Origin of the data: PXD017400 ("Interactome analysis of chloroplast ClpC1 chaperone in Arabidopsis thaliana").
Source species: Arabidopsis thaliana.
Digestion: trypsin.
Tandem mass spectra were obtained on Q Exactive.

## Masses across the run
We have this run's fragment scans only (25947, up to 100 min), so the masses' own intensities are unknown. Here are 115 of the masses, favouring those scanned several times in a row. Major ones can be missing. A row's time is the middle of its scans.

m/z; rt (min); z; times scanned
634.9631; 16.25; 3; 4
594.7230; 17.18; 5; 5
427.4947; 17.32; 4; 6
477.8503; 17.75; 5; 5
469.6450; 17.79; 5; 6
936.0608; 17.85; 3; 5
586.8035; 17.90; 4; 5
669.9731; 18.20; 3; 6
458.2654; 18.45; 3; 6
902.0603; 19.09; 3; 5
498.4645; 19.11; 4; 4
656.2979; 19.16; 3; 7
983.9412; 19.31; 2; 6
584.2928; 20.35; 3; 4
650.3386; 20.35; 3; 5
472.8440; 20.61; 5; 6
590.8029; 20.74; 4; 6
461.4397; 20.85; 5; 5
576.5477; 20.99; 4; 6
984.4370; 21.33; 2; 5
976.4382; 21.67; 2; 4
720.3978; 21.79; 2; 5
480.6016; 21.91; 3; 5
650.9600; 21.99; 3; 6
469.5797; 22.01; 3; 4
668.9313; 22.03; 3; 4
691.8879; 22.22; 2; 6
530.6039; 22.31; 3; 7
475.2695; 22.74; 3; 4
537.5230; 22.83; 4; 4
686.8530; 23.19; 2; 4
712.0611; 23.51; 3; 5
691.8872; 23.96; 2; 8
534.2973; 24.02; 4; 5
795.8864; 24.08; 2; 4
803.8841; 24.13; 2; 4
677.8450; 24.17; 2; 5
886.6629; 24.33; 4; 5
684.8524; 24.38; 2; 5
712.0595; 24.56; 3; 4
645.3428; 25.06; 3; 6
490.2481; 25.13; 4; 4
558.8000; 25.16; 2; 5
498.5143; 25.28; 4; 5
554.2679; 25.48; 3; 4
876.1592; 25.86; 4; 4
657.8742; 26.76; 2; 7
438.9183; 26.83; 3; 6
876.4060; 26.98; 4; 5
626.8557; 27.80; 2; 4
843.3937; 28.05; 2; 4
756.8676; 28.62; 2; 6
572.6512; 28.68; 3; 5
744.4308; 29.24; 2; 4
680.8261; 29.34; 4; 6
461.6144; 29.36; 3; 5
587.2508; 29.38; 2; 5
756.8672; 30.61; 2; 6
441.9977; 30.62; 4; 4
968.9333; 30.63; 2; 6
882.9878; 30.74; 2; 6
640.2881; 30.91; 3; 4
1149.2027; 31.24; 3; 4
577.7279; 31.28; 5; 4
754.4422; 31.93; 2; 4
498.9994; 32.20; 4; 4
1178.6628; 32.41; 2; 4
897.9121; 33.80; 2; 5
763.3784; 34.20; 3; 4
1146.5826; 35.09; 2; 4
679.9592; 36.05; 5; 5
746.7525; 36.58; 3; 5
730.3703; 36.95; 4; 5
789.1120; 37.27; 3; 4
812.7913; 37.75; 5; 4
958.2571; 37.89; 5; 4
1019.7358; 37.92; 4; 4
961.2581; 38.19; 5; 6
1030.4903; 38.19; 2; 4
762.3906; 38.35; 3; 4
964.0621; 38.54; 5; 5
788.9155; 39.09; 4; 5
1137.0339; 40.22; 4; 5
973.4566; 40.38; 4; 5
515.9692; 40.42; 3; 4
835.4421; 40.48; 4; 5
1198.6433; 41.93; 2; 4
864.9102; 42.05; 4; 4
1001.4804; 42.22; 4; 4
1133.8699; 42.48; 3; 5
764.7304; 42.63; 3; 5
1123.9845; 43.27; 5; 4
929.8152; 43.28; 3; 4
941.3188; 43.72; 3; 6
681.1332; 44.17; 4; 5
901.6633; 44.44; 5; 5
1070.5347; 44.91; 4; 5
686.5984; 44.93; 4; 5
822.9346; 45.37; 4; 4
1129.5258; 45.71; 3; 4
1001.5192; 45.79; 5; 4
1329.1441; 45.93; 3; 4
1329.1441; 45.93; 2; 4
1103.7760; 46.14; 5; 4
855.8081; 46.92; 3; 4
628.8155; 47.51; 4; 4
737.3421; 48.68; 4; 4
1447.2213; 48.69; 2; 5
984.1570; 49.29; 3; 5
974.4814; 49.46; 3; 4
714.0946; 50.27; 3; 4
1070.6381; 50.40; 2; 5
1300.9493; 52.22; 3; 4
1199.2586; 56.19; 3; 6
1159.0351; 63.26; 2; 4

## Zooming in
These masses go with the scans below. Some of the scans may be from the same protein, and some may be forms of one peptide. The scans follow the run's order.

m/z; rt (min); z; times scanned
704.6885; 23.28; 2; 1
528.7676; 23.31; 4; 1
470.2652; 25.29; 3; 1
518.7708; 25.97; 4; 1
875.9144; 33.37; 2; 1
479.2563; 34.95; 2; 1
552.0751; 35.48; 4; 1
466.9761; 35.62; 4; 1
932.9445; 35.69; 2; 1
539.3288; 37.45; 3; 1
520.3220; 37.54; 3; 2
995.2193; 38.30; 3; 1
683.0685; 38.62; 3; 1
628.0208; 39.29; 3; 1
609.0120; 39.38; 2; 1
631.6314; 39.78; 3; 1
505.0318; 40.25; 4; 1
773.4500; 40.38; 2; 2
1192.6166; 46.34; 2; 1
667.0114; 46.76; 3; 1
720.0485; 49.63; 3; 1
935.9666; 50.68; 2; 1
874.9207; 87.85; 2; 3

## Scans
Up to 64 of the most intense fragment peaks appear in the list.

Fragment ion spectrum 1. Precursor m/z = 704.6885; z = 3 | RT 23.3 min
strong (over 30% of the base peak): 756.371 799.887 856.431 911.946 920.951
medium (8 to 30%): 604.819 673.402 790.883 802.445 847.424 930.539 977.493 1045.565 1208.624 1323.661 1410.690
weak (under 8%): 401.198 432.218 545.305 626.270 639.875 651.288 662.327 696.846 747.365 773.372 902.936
Proposed peptide: SAIELSTSDYDKEKLQER
Match probability: 99%
Source protein: Chaperonin CPN60, mitochondrial (CPN60, P29197)
What each peak is: 432.218 y3 +QER; 545.305 y4 +L; 673.402 y5 +K; 802.445 y6 +E; 930.539 y7 +K; 1045.565 y8 +D; 1208.624 y9 +Y; 604.819 y9++; 1323.661 y10 +D; 662.327 y10++; 1410.690 y11 +S; 756.371 y12++ +T; 799.887 y13++ +S; 856.431 y14++ +L; 920.951 y15++ +E; 977.493 y16++ +I; 696.846 y11-H2O++; 747.365 y12-H2O++; 790.883 y13-H2O++; 847.424 y14-H2O++; 911.946 y15-H2O++

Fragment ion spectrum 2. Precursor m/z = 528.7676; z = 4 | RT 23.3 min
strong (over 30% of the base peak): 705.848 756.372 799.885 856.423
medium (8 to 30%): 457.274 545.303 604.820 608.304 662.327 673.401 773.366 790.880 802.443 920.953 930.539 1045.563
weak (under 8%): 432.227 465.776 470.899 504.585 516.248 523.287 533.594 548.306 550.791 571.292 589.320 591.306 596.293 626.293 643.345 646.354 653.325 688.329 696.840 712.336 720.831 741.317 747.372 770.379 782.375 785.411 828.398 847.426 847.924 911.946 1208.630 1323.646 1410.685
Same neutral mass as scan 1, at another charge and at about the same time. The peaks in common include that scan's y9++, y10, y10++, y11, y12++, y13++, y14++ and y15++.
Proposed peptide: SAIELSTSDYDKEKLQER
Match probability: 99%
Source protein: Chaperonin CPN60, mitochondrial (CPN60, P29197)
What each peak is: 432.227 y3 +QER; 545.303 y4 +L; 673.401 y5 +K; 802.443 y6 +E; 930.539 y7 +K; 465.776 y7++; 1045.563 y8 +D; 523.287 y8++; 1208.630 y9 +Y; 604.820 y9++; 1323.646 y10 +D; 662.327 y10++; 1410.685 y11 +S; 705.848 y11++; 470.899 y11+++; 756.372 y12++ +T; 504.585 y12+++; 799.885 y13++ +S; 533.594 y13+++; 856.423 y14++ +L; 571.292 y14+++; 920.953 y15++ +E; 785.411 y6-NH3; 653.325 y10-H2O++; 696.840 y11-H2O++; 747.372 y12-H2O++; 790.880 y13-H2O++; 847.426 y14-H2O++; 847.924 y14-NH3++; 911.946 y15-H2O++

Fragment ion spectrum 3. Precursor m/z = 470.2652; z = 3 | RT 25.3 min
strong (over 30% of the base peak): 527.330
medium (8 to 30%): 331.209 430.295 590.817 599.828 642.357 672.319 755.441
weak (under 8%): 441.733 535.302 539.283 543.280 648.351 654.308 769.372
Proposed peptide: unidentified

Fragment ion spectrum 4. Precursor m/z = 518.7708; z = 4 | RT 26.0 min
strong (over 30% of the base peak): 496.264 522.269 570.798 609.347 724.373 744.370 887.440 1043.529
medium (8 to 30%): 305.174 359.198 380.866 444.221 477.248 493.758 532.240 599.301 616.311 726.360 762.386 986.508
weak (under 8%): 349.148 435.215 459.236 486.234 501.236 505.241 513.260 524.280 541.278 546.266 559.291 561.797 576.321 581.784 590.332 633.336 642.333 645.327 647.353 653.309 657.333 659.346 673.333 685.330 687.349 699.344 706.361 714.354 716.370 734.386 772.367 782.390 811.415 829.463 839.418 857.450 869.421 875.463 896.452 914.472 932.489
Proposed peptide: EGVKYGAGIGPGVYDIHSPR
Match probability: 99%
Source protein: 5-methyltetrahydropteroyltriglutamate--homocysteine methyltransferase 1 (MS1, O50008) (or a close relative)
What each peak is: 496.264 y4; 609.347 y5 +I; 305.174 y5++; 724.373 y6 +D; 887.440 y7 +Y; 444.221 y7++; 986.508 y8 +V; 493.758 y8++; 1043.529 y9 +G; 522.269 y9++; 570.798 y10++ +P; 380.866 y10+++; 599.301 y11++ +G; 762.386 b8; 875.463 b9 +I; 932.489 b10 +G; 857.450 b17++; 706.361 y6-H2O; 869.421 y7-H2O; 435.215 y7-H2O++; 513.260 y9-H2O++; 561.797 y10-H2O++; 559.291 b5-H2O; 616.311 b6-H2O; 687.349 b7-H2O; 744.370 b8-H2O; 914.472 b10-H2O; 734.386 a8; 532.240 internal PGVYD; 645.327 internal PGVYDI

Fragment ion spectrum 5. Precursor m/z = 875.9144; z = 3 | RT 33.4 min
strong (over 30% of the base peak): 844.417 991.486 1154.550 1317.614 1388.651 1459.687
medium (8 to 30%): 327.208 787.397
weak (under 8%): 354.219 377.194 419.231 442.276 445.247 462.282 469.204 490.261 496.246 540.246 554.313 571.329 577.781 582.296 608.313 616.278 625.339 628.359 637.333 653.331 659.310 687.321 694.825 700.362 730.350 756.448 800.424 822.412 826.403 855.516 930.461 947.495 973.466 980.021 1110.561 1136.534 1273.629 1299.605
Proposed peptide: not identified

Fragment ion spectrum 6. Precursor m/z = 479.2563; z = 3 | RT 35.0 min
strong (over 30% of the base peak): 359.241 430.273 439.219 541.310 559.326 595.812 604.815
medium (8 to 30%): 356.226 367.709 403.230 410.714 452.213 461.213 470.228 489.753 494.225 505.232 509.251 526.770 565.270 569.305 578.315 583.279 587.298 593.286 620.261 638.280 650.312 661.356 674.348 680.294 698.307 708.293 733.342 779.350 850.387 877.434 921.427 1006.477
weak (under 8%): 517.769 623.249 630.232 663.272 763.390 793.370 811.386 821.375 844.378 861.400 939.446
Proposed peptide: GGIGVIQIDEAALR and an aluminium ion in place of three protons (+23.958 Da), position not fixed by the fragments
Match probability: 90%
Source protein: 5-methyltetrahydropteroyltriglutamate--homocysteine methyltransferase 1 (MS1, O50008) (or a close relative)
What each peak is: 359.241 y3 +ALR; 430.273 y4 +A; 559.326 y5 +E; 698.307 y6 +D(al); 811.386 y7 +I; 939.446 y8 +Q; 470.228 y8++; 526.770 y9++ +I; 604.815 y11++ +GV; 661.356 y12++ +I; 877.434 b9; 1006.477 b10 +E; 541.310 y5-H2O; 680.294 y6-H2O; 793.370 y7-H2O; 921.427 y8-H2O; 517.769 y9-H2O++; 595.812 y11-H2O++

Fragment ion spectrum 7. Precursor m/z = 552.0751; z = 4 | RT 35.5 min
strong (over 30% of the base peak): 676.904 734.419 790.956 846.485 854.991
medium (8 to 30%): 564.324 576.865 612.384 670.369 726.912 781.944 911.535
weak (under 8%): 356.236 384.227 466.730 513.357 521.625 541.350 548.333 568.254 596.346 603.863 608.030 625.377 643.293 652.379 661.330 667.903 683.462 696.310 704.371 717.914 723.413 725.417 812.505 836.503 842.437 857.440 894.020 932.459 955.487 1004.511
Proposed peptide: GGIGVIQIDEAALREGLPLRK
Match probability: 99%
Source protein: 5-methyltetrahydropteroyltriglutamate--homocysteine methyltransferase 1 (MS1, O50008) (or a close relative)
What each peak is: 513.357 y4; 683.462 y6 +GL; 812.505 y7 +E; 541.350 y9++ +LR; 576.865 y10++ +A; 612.384 y11++ +A; 676.904 y12++ +E; 734.419 y13++ +D; 790.956 y14++ +I; 854.991 y15++ +Q; 911.535 y16++ +I; 608.030 y16+++; 384.227 b5; 625.377 b7 +IQ; 603.863 y11-NH3++; 667.903 y12-H2O++; 725.417 y13-H2O++; 781.944 y14-H2O++; 846.485 y15-NH3++

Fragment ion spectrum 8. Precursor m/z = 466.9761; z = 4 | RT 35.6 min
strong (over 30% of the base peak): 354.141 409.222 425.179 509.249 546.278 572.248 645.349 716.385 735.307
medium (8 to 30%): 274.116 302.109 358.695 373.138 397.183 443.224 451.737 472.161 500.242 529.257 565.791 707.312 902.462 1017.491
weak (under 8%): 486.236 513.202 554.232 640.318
Proposed peptide: SEHAFYLDWAVHSFR
Match probability: 95%
Source protein: 5-methyltetrahydropteroyltriglutamate--homocysteine methyltransferase 1 (MS1, O50008)
What each peak is: 409.222 y3 +SFR; 546.278 y4 +H; 645.349 y5 +V; 716.385 y6 +A; 358.695 y6++; 902.462 y7 +W; 451.737 y7++; 1017.491 y8 +D; 509.249 y8++; 565.791 y9++ +L; 354.141 b3 +SEH; 425.179 b4 +A; 572.248 b5 +F; 735.307 b6 +Y; 529.257 y4-NH3; 443.224 y7-NH3++; 500.242 y8-H2O++; 554.232 b5-H2O; 397.183 a4; 707.312 a6; 486.236 internal LDWA

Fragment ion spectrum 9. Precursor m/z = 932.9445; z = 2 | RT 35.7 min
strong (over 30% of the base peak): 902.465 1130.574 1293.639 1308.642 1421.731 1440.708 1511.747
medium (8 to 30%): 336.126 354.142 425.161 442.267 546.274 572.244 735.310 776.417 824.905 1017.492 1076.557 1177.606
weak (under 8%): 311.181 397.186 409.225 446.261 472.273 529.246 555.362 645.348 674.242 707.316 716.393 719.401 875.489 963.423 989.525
The same neutral mass as scan 8, at another charge and at about the same time. Recurring here: scan 8's b3, b5, b6, y4, y5, y7 and y8.
Proposed peptide: SEHAFYLDWAVHSFR
Match probability: 99%
Source protein: 5-methyltetrahydropteroyltriglutamate--homocysteine methyltransferase 1 (MS1, O50008)
What each peak is: 546.274 y4; 645.348 y5 +V; 902.465 y7 +WA; 1017.492 y8 +D; 1130.574 y9 +L; 1293.639 y10 +Y; 1440.708 y11 +F; 1511.747 y12 +A; 824.905 y13++ +H; 354.142 b3 +SEH; 572.244 b5 +AF; 735.310 b6 +Y; 963.423 b8 +LD; 707.316 a6

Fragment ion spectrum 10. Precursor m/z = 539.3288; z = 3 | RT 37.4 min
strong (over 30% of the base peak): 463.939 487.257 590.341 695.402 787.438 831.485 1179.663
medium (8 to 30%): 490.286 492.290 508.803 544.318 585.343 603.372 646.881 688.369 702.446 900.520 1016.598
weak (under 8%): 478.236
Proposed peptide: ILPIYK(cam)EVITELK
Match probability: 75%
Source protein: 5-methyltetrahydropteroyltriglutamate--homocysteine methyltransferase 1 (MS1, O50008), if the peptide is right
What each peak is: 490.286 y4; 603.372 y5 +I; 702.446 y6 +V; 831.485 y7 +E; 1016.598 y8 +K(cam); 508.803 y8++; 1179.663 y9 +Y; 590.341 y9++; 646.881 y10++ +I; 695.402 y11++ +P; 463.939 y11+++; 688.369 internal PIYK(cam)E; 787.438 internal PIYK(cam)EV

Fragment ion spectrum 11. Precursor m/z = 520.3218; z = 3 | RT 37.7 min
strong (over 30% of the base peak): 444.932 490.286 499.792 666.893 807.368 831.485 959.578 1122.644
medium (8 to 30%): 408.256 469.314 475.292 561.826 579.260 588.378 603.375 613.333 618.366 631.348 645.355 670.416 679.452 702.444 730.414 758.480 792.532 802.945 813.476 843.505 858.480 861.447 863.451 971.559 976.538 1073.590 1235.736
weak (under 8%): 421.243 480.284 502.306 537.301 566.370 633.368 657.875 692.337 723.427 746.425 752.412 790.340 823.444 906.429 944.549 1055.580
Proposed peptide: ILPIYKEVITELK
Match probability: 99%
Source protein: 5-methyltetrahydropteroyltriglutamate--homocysteine methyltransferase 1 (MS1, O50008)
What each peak is: 490.286 y4; 603.375 y5 +I; 702.444 y6 +V; 831.485 y7 +E; 959.578 y8 +K; 480.284 y8++; 1122.644 y9 +Y; 561.826 y9++; 1235.736 y10 +I; 618.366 y10++; 666.893 y11++ +P; 444.932 y11+++; 723.427 y12++ +L; 813.476 y7-H2O; 502.306 internal PIYK; 631.348 internal PIYKE; 730.414 internal PIYKEV

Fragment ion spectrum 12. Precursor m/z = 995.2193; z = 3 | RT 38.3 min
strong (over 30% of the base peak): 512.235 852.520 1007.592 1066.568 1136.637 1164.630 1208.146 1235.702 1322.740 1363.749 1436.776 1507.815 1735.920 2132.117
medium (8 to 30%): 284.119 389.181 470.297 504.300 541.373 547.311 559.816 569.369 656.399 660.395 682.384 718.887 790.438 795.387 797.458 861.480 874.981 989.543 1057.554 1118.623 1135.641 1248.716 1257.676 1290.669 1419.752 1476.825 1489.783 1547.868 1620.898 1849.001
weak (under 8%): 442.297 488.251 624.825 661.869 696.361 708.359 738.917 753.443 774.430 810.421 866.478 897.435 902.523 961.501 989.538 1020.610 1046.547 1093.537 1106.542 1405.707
Proposed peptide: KLEVVSPVPADIDIANSVEPLHISEIAK
Match probability: 99%
Source protein: Formate--tetrahydrofolate ligase (THFS, Q9SPK5)
What each peak is: 547.311 y5; 660.395 y6 +I; 797.458 y7 +H; 1007.592 y9 +PL; 504.300 y9++; 1136.637 y10 +E; 1235.702 y11 +V; 1322.740 y12 +S; 661.869 y12++; 1436.776 y13 +N; 718.887 y13++; 1507.815 y14 +A; 1620.898 y15 +I; 1735.920 y16 +D; 1849.001 y17 +I; 2132.117 y20 +PAD; 1066.568 y20++; 1164.630 y22++ +PV; 1208.146 y23++ +S; 1257.676 y24++ +V; 470.297 b4; 569.369 b5 +V; 656.399 b6 +S; 753.443 b7 +P; 852.520 b8 +V; 1020.610 b10 +PA; 1135.641 b11 +D; 1248.716 b12 +I; 1363.749 b13 +D; 682.384 b13++; 1476.825 b14 +I; 738.917 b14++; 1547.868 b15 +A; 774.430 b15++; 874.981 b17++ +NS; 1419.752 y13-NH3; 1489.783 y14-H2O; 1057.554 y20-H2O++; 1118.623 b11-NH3; 559.816 b11-NH3++; 866.478 b17-NH3++; 541.373 a5; 989.543 precursor-NH3+++; 512.235 internal PADID

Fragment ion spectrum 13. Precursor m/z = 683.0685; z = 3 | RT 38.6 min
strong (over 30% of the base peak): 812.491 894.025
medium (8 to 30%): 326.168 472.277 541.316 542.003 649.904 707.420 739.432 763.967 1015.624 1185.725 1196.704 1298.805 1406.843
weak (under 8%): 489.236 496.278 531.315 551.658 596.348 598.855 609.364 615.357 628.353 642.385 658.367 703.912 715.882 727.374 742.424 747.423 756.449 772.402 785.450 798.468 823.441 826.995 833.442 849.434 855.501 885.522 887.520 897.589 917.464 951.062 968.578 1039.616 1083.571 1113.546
Proposed peptide: FLYPLDIGIKDKIEAIAK
Match probability: 99%
Source protein: Formate--tetrahydrofolate ligase (THFS, Q9SPK5)
What each peak is: 531.315 y5; 887.520 y8 +DKI; 1015.624 y9 +K; 1185.725 y11 +GI; 1298.805 y12 +I; 649.904 y12++; 707.420 y13++ +D; 763.967 y14++ +L; 812.491 y15++ +P; 894.025 y16++ +Y; 596.348 y16+++; 885.522 y16-NH3++; 489.236 internal YPLD; 496.278 internal PLDIG; 609.364 internal PLDIGI

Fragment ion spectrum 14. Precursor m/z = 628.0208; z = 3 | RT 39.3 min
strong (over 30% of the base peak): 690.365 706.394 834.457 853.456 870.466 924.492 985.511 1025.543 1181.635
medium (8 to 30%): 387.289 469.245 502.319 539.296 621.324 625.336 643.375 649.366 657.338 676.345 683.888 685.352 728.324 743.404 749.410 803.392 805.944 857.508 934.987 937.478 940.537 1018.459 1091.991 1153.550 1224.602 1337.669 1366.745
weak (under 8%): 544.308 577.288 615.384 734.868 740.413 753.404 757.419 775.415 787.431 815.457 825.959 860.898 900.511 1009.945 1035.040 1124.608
Proposed peptide: TLTSLK(cam)GVTAFGFDLVR
Match probability: 90%
Source protein: 5-methyltetrahydropteroyltriglutamate--homocysteine methyltransferase 1 (MS1, O50008) (or a close relative)
What each peak is: 649.366 y5; 706.394 y6 +G; 853.456 y7 +F; 924.492 y8 +A; 1025.543 y9 +T; 1124.608 y10 +V; 1181.635 y11 +G; 1366.745 y12 +K(cam); 740.413 y13++ +L; 834.457 y15++ +TS; 857.508 b8; 775.415 y14-NH3++; 940.537 b9-H2O

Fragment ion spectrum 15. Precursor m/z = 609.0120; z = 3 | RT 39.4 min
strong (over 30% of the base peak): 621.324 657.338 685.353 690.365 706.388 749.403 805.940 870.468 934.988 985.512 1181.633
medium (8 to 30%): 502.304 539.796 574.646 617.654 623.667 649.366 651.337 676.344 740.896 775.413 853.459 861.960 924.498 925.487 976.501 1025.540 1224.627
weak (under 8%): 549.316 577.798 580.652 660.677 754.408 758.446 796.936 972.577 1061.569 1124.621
Relative to scan 14, the neutral mass is about 57.03 Da lighter. Recurring here: that scan's y5, y6, y7, y8, y9, y10 and y11. Shifted by that mass, divided by the ion's charge: scan 14's y15++ to 805.940.
Proposed peptide: TLTSLKGVTAFGFDLVR
Match probability: 99%
Source protein: 5-methyltetrahydropteroyltriglutamate--homocysteine methyltransferase 1 (MS1, O50008) (or a close relative)
What each peak is: 502.304 y4; 649.366 y5 +F; 706.388 y6 +G; 853.459 y7 +F; 924.498 y8 +A; 1025.540 y9 +T; 1124.621 y10 +V; 1181.633 y11 +G; 805.940 y15++; 972.577 b10; 796.936 y15-H2O++

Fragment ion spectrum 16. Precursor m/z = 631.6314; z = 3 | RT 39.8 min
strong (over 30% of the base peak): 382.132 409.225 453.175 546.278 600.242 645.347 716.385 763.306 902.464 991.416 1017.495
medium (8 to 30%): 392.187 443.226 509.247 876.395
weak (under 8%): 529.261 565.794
Relative to scan 8, this peptide measures about 28.00 Da heavier. Recurring here: that scan's y3, y4, y5, y6, y7, y8, y8++ and y9++. Shifted by that mass: scan 8's b3 to 382.132, b4 to 453.175, b5 to 600.242, b6 to 763.306.
Proposed peptide: (fo)-SEHAFYLDWAVHSFR
Match probability: 60%
Alternatives: S(fo)EHAFYLDWAVHSFR [25%]
Same sequence; the site is what is uncertain.
Source protein: 5-methyltetrahydropteroyltriglutamate--homocysteine methyltransferase 1 (MS1, O50008)
What each peak is for the leading candidate: 409.225 y3 +SFR; 546.278 y4 +H; 645.347 y5 +V; 716.385 y6 +A; 902.464 y7 +W; 1017.495 y8 +D; 509.247 y8++; 565.794 y9++ +L; 382.132 b3 +(fo)-SEH; 453.175 b4 +A; 600.242 b5 +F; 763.306 b6 +Y; 876.395 b7 +L; 991.416 b8 +D; 392.187 y3-NH3; 529.261 y4-NH3; 443.226 y7-NH3++

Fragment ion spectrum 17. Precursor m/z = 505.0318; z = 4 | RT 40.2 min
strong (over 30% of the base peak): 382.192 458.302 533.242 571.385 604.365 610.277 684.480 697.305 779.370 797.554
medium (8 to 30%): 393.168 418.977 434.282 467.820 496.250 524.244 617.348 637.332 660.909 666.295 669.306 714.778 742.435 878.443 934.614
Proposed peptide: DRRMKPSLM(ox)DSLLGLLR
Match probability: 55%
Alternatives: DRRM(ox)KPSLMDSLLGLLR [35%]
Same sequence; the site is what is uncertain.
Source protein: Protein C2-DOMAIN ABA-RELATED 5 (CAR5, Q9LP65)
What each peak is for the leading candidate: 458.302 y4; 571.385 y5 +L; 684.480 y6 +L; 617.348 y11++

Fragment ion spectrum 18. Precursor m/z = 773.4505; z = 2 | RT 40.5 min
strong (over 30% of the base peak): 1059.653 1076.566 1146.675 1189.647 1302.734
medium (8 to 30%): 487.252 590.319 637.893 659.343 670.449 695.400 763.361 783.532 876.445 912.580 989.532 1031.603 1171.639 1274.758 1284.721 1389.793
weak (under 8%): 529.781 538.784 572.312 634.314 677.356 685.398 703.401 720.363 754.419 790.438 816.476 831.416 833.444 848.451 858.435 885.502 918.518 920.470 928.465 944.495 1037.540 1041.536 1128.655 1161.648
Proposed peptide: GVDKSFELLSLLPK
Match probability: 99%
Source protein: 5-methyltetrahydropteroyltriglutamate--homocysteine methyltransferase 1 (MS1, O50008)
What each peak is: 670.449 y6; 783.532 y7 +L; 912.580 y8 +E; 1059.653 y9 +F; 1146.675 y10 +S; 1274.758 y11 +K; 637.893 y11++; 1389.793 y12 +D; 695.400 y12++; 487.252 b5; 634.314 b6 +F; 763.361 b7 +E; 876.445 b8 +L; 989.532 b9 +L; 1076.566 b10 +S; 538.784 b10++; 1189.647 b11 +L; 1302.734 b12 +L; 1128.655 y10-H2O; 858.435 b8-H2O; 529.781 b10-H2O++; 1171.639 b11-H2O; 1284.721 b12-H2O; 848.451 a8; 1161.648 a11

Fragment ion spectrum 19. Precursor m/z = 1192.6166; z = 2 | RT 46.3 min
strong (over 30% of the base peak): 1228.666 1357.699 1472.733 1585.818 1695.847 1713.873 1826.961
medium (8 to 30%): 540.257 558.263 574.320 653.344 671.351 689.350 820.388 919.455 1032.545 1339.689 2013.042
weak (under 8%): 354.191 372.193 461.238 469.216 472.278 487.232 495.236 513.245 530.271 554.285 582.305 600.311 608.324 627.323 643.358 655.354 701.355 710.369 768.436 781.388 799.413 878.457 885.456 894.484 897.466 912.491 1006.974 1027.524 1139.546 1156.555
Proposed peptide: AAGATWIQLDEPVLVMDLEGQK
Match probability: 99%
Source protein: 5-methyltetrahydropteroyltriglutamate--homocysteine methyltransferase 1 (MS1, O50008)
What each peak is: 461.238 y4; 574.320 y5 +L; 689.350 y6 +D; 820.388 y7 +M; 919.455 y8 +V; 1032.545 y9 +L; 1228.666 y11 +PV; 1357.699 y12 +E; 1472.733 y13 +D; 1585.818 y14 +L; 1713.873 y15 +Q; 1826.961 y16 +I; 2013.042 y17 +W; 372.193 b5; 558.263 b6 +W; 671.351 b7 +I; 799.413 b8 +Q; 912.491 b9 +L; 1027.524 b10 +D; 1156.555 b11 +E; 1339.689 y12-H2O; 540.257 b6-H2O; 653.344 b7-H2O; 781.388 b8-H2O; 894.484 b9-H2O; 1139.546 b11-NH3; 530.271 a6; 643.358 a7; 655.354 internal PVLVMD

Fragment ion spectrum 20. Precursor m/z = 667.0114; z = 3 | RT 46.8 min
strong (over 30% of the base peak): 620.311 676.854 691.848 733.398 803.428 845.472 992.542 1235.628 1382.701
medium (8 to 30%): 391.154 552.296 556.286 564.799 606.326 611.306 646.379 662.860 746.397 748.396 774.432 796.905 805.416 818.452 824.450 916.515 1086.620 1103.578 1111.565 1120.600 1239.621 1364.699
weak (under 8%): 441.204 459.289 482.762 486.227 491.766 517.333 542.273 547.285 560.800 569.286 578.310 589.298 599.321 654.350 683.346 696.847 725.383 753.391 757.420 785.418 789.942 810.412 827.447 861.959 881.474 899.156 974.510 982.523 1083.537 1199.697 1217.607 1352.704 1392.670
Proposed peptide: EFINIFDQFAQELEKK
Match probability: 99%
Source protein: GMP synthase [glutamine-hydrolyzing] (At1g63660, Q9CAD1)
What each peak is: 517.333 y4; 646.379 y5 +E; 774.432 y6 +Q; 845.472 y7 +A; 992.542 y8 +F; 1120.600 y9 +Q; 560.800 y9++; 1235.628 y10 +D; 1382.701 y11 +F; 691.848 y11++; 748.396 y12++ +I; 805.416 y13++ +N; 861.959 y14++ +I; 757.420 y6-NH3; 1103.578 y9-NH3; 552.296 y9-NH3++; 1217.607 y10-H2O; 1364.699 y11-H2O; 683.346 y11-NH3++; 796.905 y13-NH3++; 486.227 b4-H2O; 599.321 b5-H2O; 746.397 b6-H2O
Probable second peptide in the scan: RLGHNFVGTEQILLGLIGEGTGIAAK/4 at m/z 666.88, with 725.383 b6; 803.428 y9; 824.450 b7; 881.474 b8; 916.515 y10; 982.523 b9; 1086.620 y12; 1111.565 b10; 1199.697 y13; 1239.621 b11; 1352.704 b12

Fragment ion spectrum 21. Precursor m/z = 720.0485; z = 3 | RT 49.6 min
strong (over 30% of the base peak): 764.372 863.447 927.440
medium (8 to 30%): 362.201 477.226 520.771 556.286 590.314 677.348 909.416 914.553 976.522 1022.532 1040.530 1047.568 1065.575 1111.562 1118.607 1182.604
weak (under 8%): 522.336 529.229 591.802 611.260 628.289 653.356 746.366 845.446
Proposed peptide: VLDNGEIEGIAALVSSLDSAGK
Match probability: 99%
Source protein: Aspartate--tRNA ligase, chloroplastic/mitochondrial (At4g33760, F4JJT9)
What each peak is: 362.201 y4; 477.226 y5 +D; 590.314 y6 +L; 677.348 y7 +S; 764.372 y8 +S; 863.447 y9 +V; 976.522 y10 +L; 1047.568 y11 +A; 1118.607 y12 +A; 628.289 b6; 927.440 b9 +IEG; 1040.530 b10 +I; 1111.562 b11 +A; 1182.604 b12 +A; 746.366 y8-H2O; 845.446 y9-H2O; 611.260 b6-NH3; 909.416 b9-H2O; 1022.532 b10-H2O

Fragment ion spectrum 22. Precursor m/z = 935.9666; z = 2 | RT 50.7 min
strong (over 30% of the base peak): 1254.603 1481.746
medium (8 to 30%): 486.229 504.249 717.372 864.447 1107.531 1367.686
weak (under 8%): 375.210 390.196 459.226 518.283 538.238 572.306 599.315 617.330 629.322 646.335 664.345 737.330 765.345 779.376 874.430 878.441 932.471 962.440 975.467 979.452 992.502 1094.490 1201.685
Against scan 20, the neutral mass is about 128.09 Da lighter. Moved by the same mass: scan 20's y5 to 518.283 (y4 here), y6 to 646.335 (y5 here), y7 to 717.372 (y6 here), y8 to 864.447 (y7 here), y9 to 992.502 (y8 here).
Proposed peptide: EFINIFDQFAQELEK
Match probability: 99%
Source protein: GMP synthase [glutamine-hydrolyzing] (At1g63660, Q9CAD1)
What each peak is: 518.283 y4; 646.335 y5 +Q; 717.372 y6 +A; 864.447 y7 +F; 992.502 y8 +Q; 1107.531 y9 +D; 1254.603 y10 +F; 1367.686 y11 +I; 1481.746 y12 +N; 390.196 b3 +EFI; 504.249 b4 +N; 617.330 b5 +I; 629.322 y5-NH3; 975.467 y8-NH3; 486.229 b4-H2O; 599.315 b5-H2O

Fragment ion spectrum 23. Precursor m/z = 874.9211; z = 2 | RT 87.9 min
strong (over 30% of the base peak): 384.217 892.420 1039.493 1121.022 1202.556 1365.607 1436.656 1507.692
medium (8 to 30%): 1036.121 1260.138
Proposed peptide: AAVAAM(ox)GDLADVVGEN(deam)TK
Match probability: 30%
Source protein: Importin N-terminal domain-containing protein (AXX17_At3g08530, A0A178VBV4), if the peptide is right
What each peak is: 1365.607 y13; 1436.656 y14 +A; 1507.692 y15 +A; 384.217 b5

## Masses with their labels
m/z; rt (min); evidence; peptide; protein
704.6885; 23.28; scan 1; SAIELSTSDYDKEKLQER; CPN60
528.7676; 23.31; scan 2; SAIELSTSDYDKEKLQER; CPN60
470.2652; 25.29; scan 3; no label; -
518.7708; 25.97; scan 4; EGVKYGAGIGPGVYDIHSPR; MS1 (or a close relative)
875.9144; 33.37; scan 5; no label; -
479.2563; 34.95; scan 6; GGIGVIQIDEAALR with an aluminium ion in place of three protons (+23.958 Da); the site is not settled; MS1 (or a close relative)
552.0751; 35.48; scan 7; GGIGVIQIDEAALREGLPLRK; MS1 (or a close relative)
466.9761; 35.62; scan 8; SEHAFYLDWAVHSFR; MS1
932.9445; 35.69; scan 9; SEHAFYLDWAVHSFR; MS1
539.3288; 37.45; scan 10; ILPIYK(cam)EVITELK (uncertain); MS1, if the peptide is right
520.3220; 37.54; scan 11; ILPIYKEVITELK; MS1
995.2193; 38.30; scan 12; KLEVVSPVPADIDIANSVEPLHISEIAK; THFS
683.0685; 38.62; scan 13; FLYPLDIGIKDKIEAIAK; THFS
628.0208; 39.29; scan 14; TLTSLK(cam)GVTAFGFDLVR; MS1 (or a close relative)
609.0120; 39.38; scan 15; TLTSLKGVTAFGFDLVR; MS1 (or a close relative)
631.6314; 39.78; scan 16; (fo)-SEHAFYLDWAVHSFR (site uncertain); MS1
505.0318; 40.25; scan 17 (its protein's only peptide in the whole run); DRRMKPSLM(ox)DSLLGLLR (site uncertain); CAR5 (rests on one peptide)
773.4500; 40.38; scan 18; GVDKSFELLSLLPK; MS1
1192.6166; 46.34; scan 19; AAGATWIQLDEPVLVMDLEGQK; MS1
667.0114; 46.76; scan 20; EFINIFDQFAQELEKK; GMP synthase [glutamine-hydrolyzing] (Q9CAD1)
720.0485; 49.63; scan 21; VLDNGEIEGIAALVSSLDSAGK; At4g33760
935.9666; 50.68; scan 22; EFINIFDQFAQELEK; GMP synthase [glutamine-hydrolyzing] (Q9CAD1)
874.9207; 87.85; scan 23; AAVAAM(ox)GDLADVVGEN(deam)TK (only a guess); Importin N-terminal domain-containing protein (A0A178VBV4), if the peptide is right

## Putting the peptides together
- Scans 4, 6, 7, 8, 9, 11, 14, 15, 16, 18 and 19: 8 peptides of 5-methyltetrahydropteroyltriglutamate--homocysteine methyltransferase 1 (MS1, O50008). These scans cover residues 170-218, 254-270, 597-632 and 685-704 of its 765 residues. 4 of the peptides could also come from a close relative. Scan 10 may belong here too.
- Scans 12 and 13: 2 peptides of Formate--tetrahydrofolate ligase (THFS, Q9SPK5). These scans cover residues 7-34 and 514-531 of its 634 residues.
- Scans 20 and 22: 2 peptides of GMP synthase [glutamine-hydrolyzing] (At1g63660, Q9CAD1). These scans cover residues 314-329 of its 534 residues.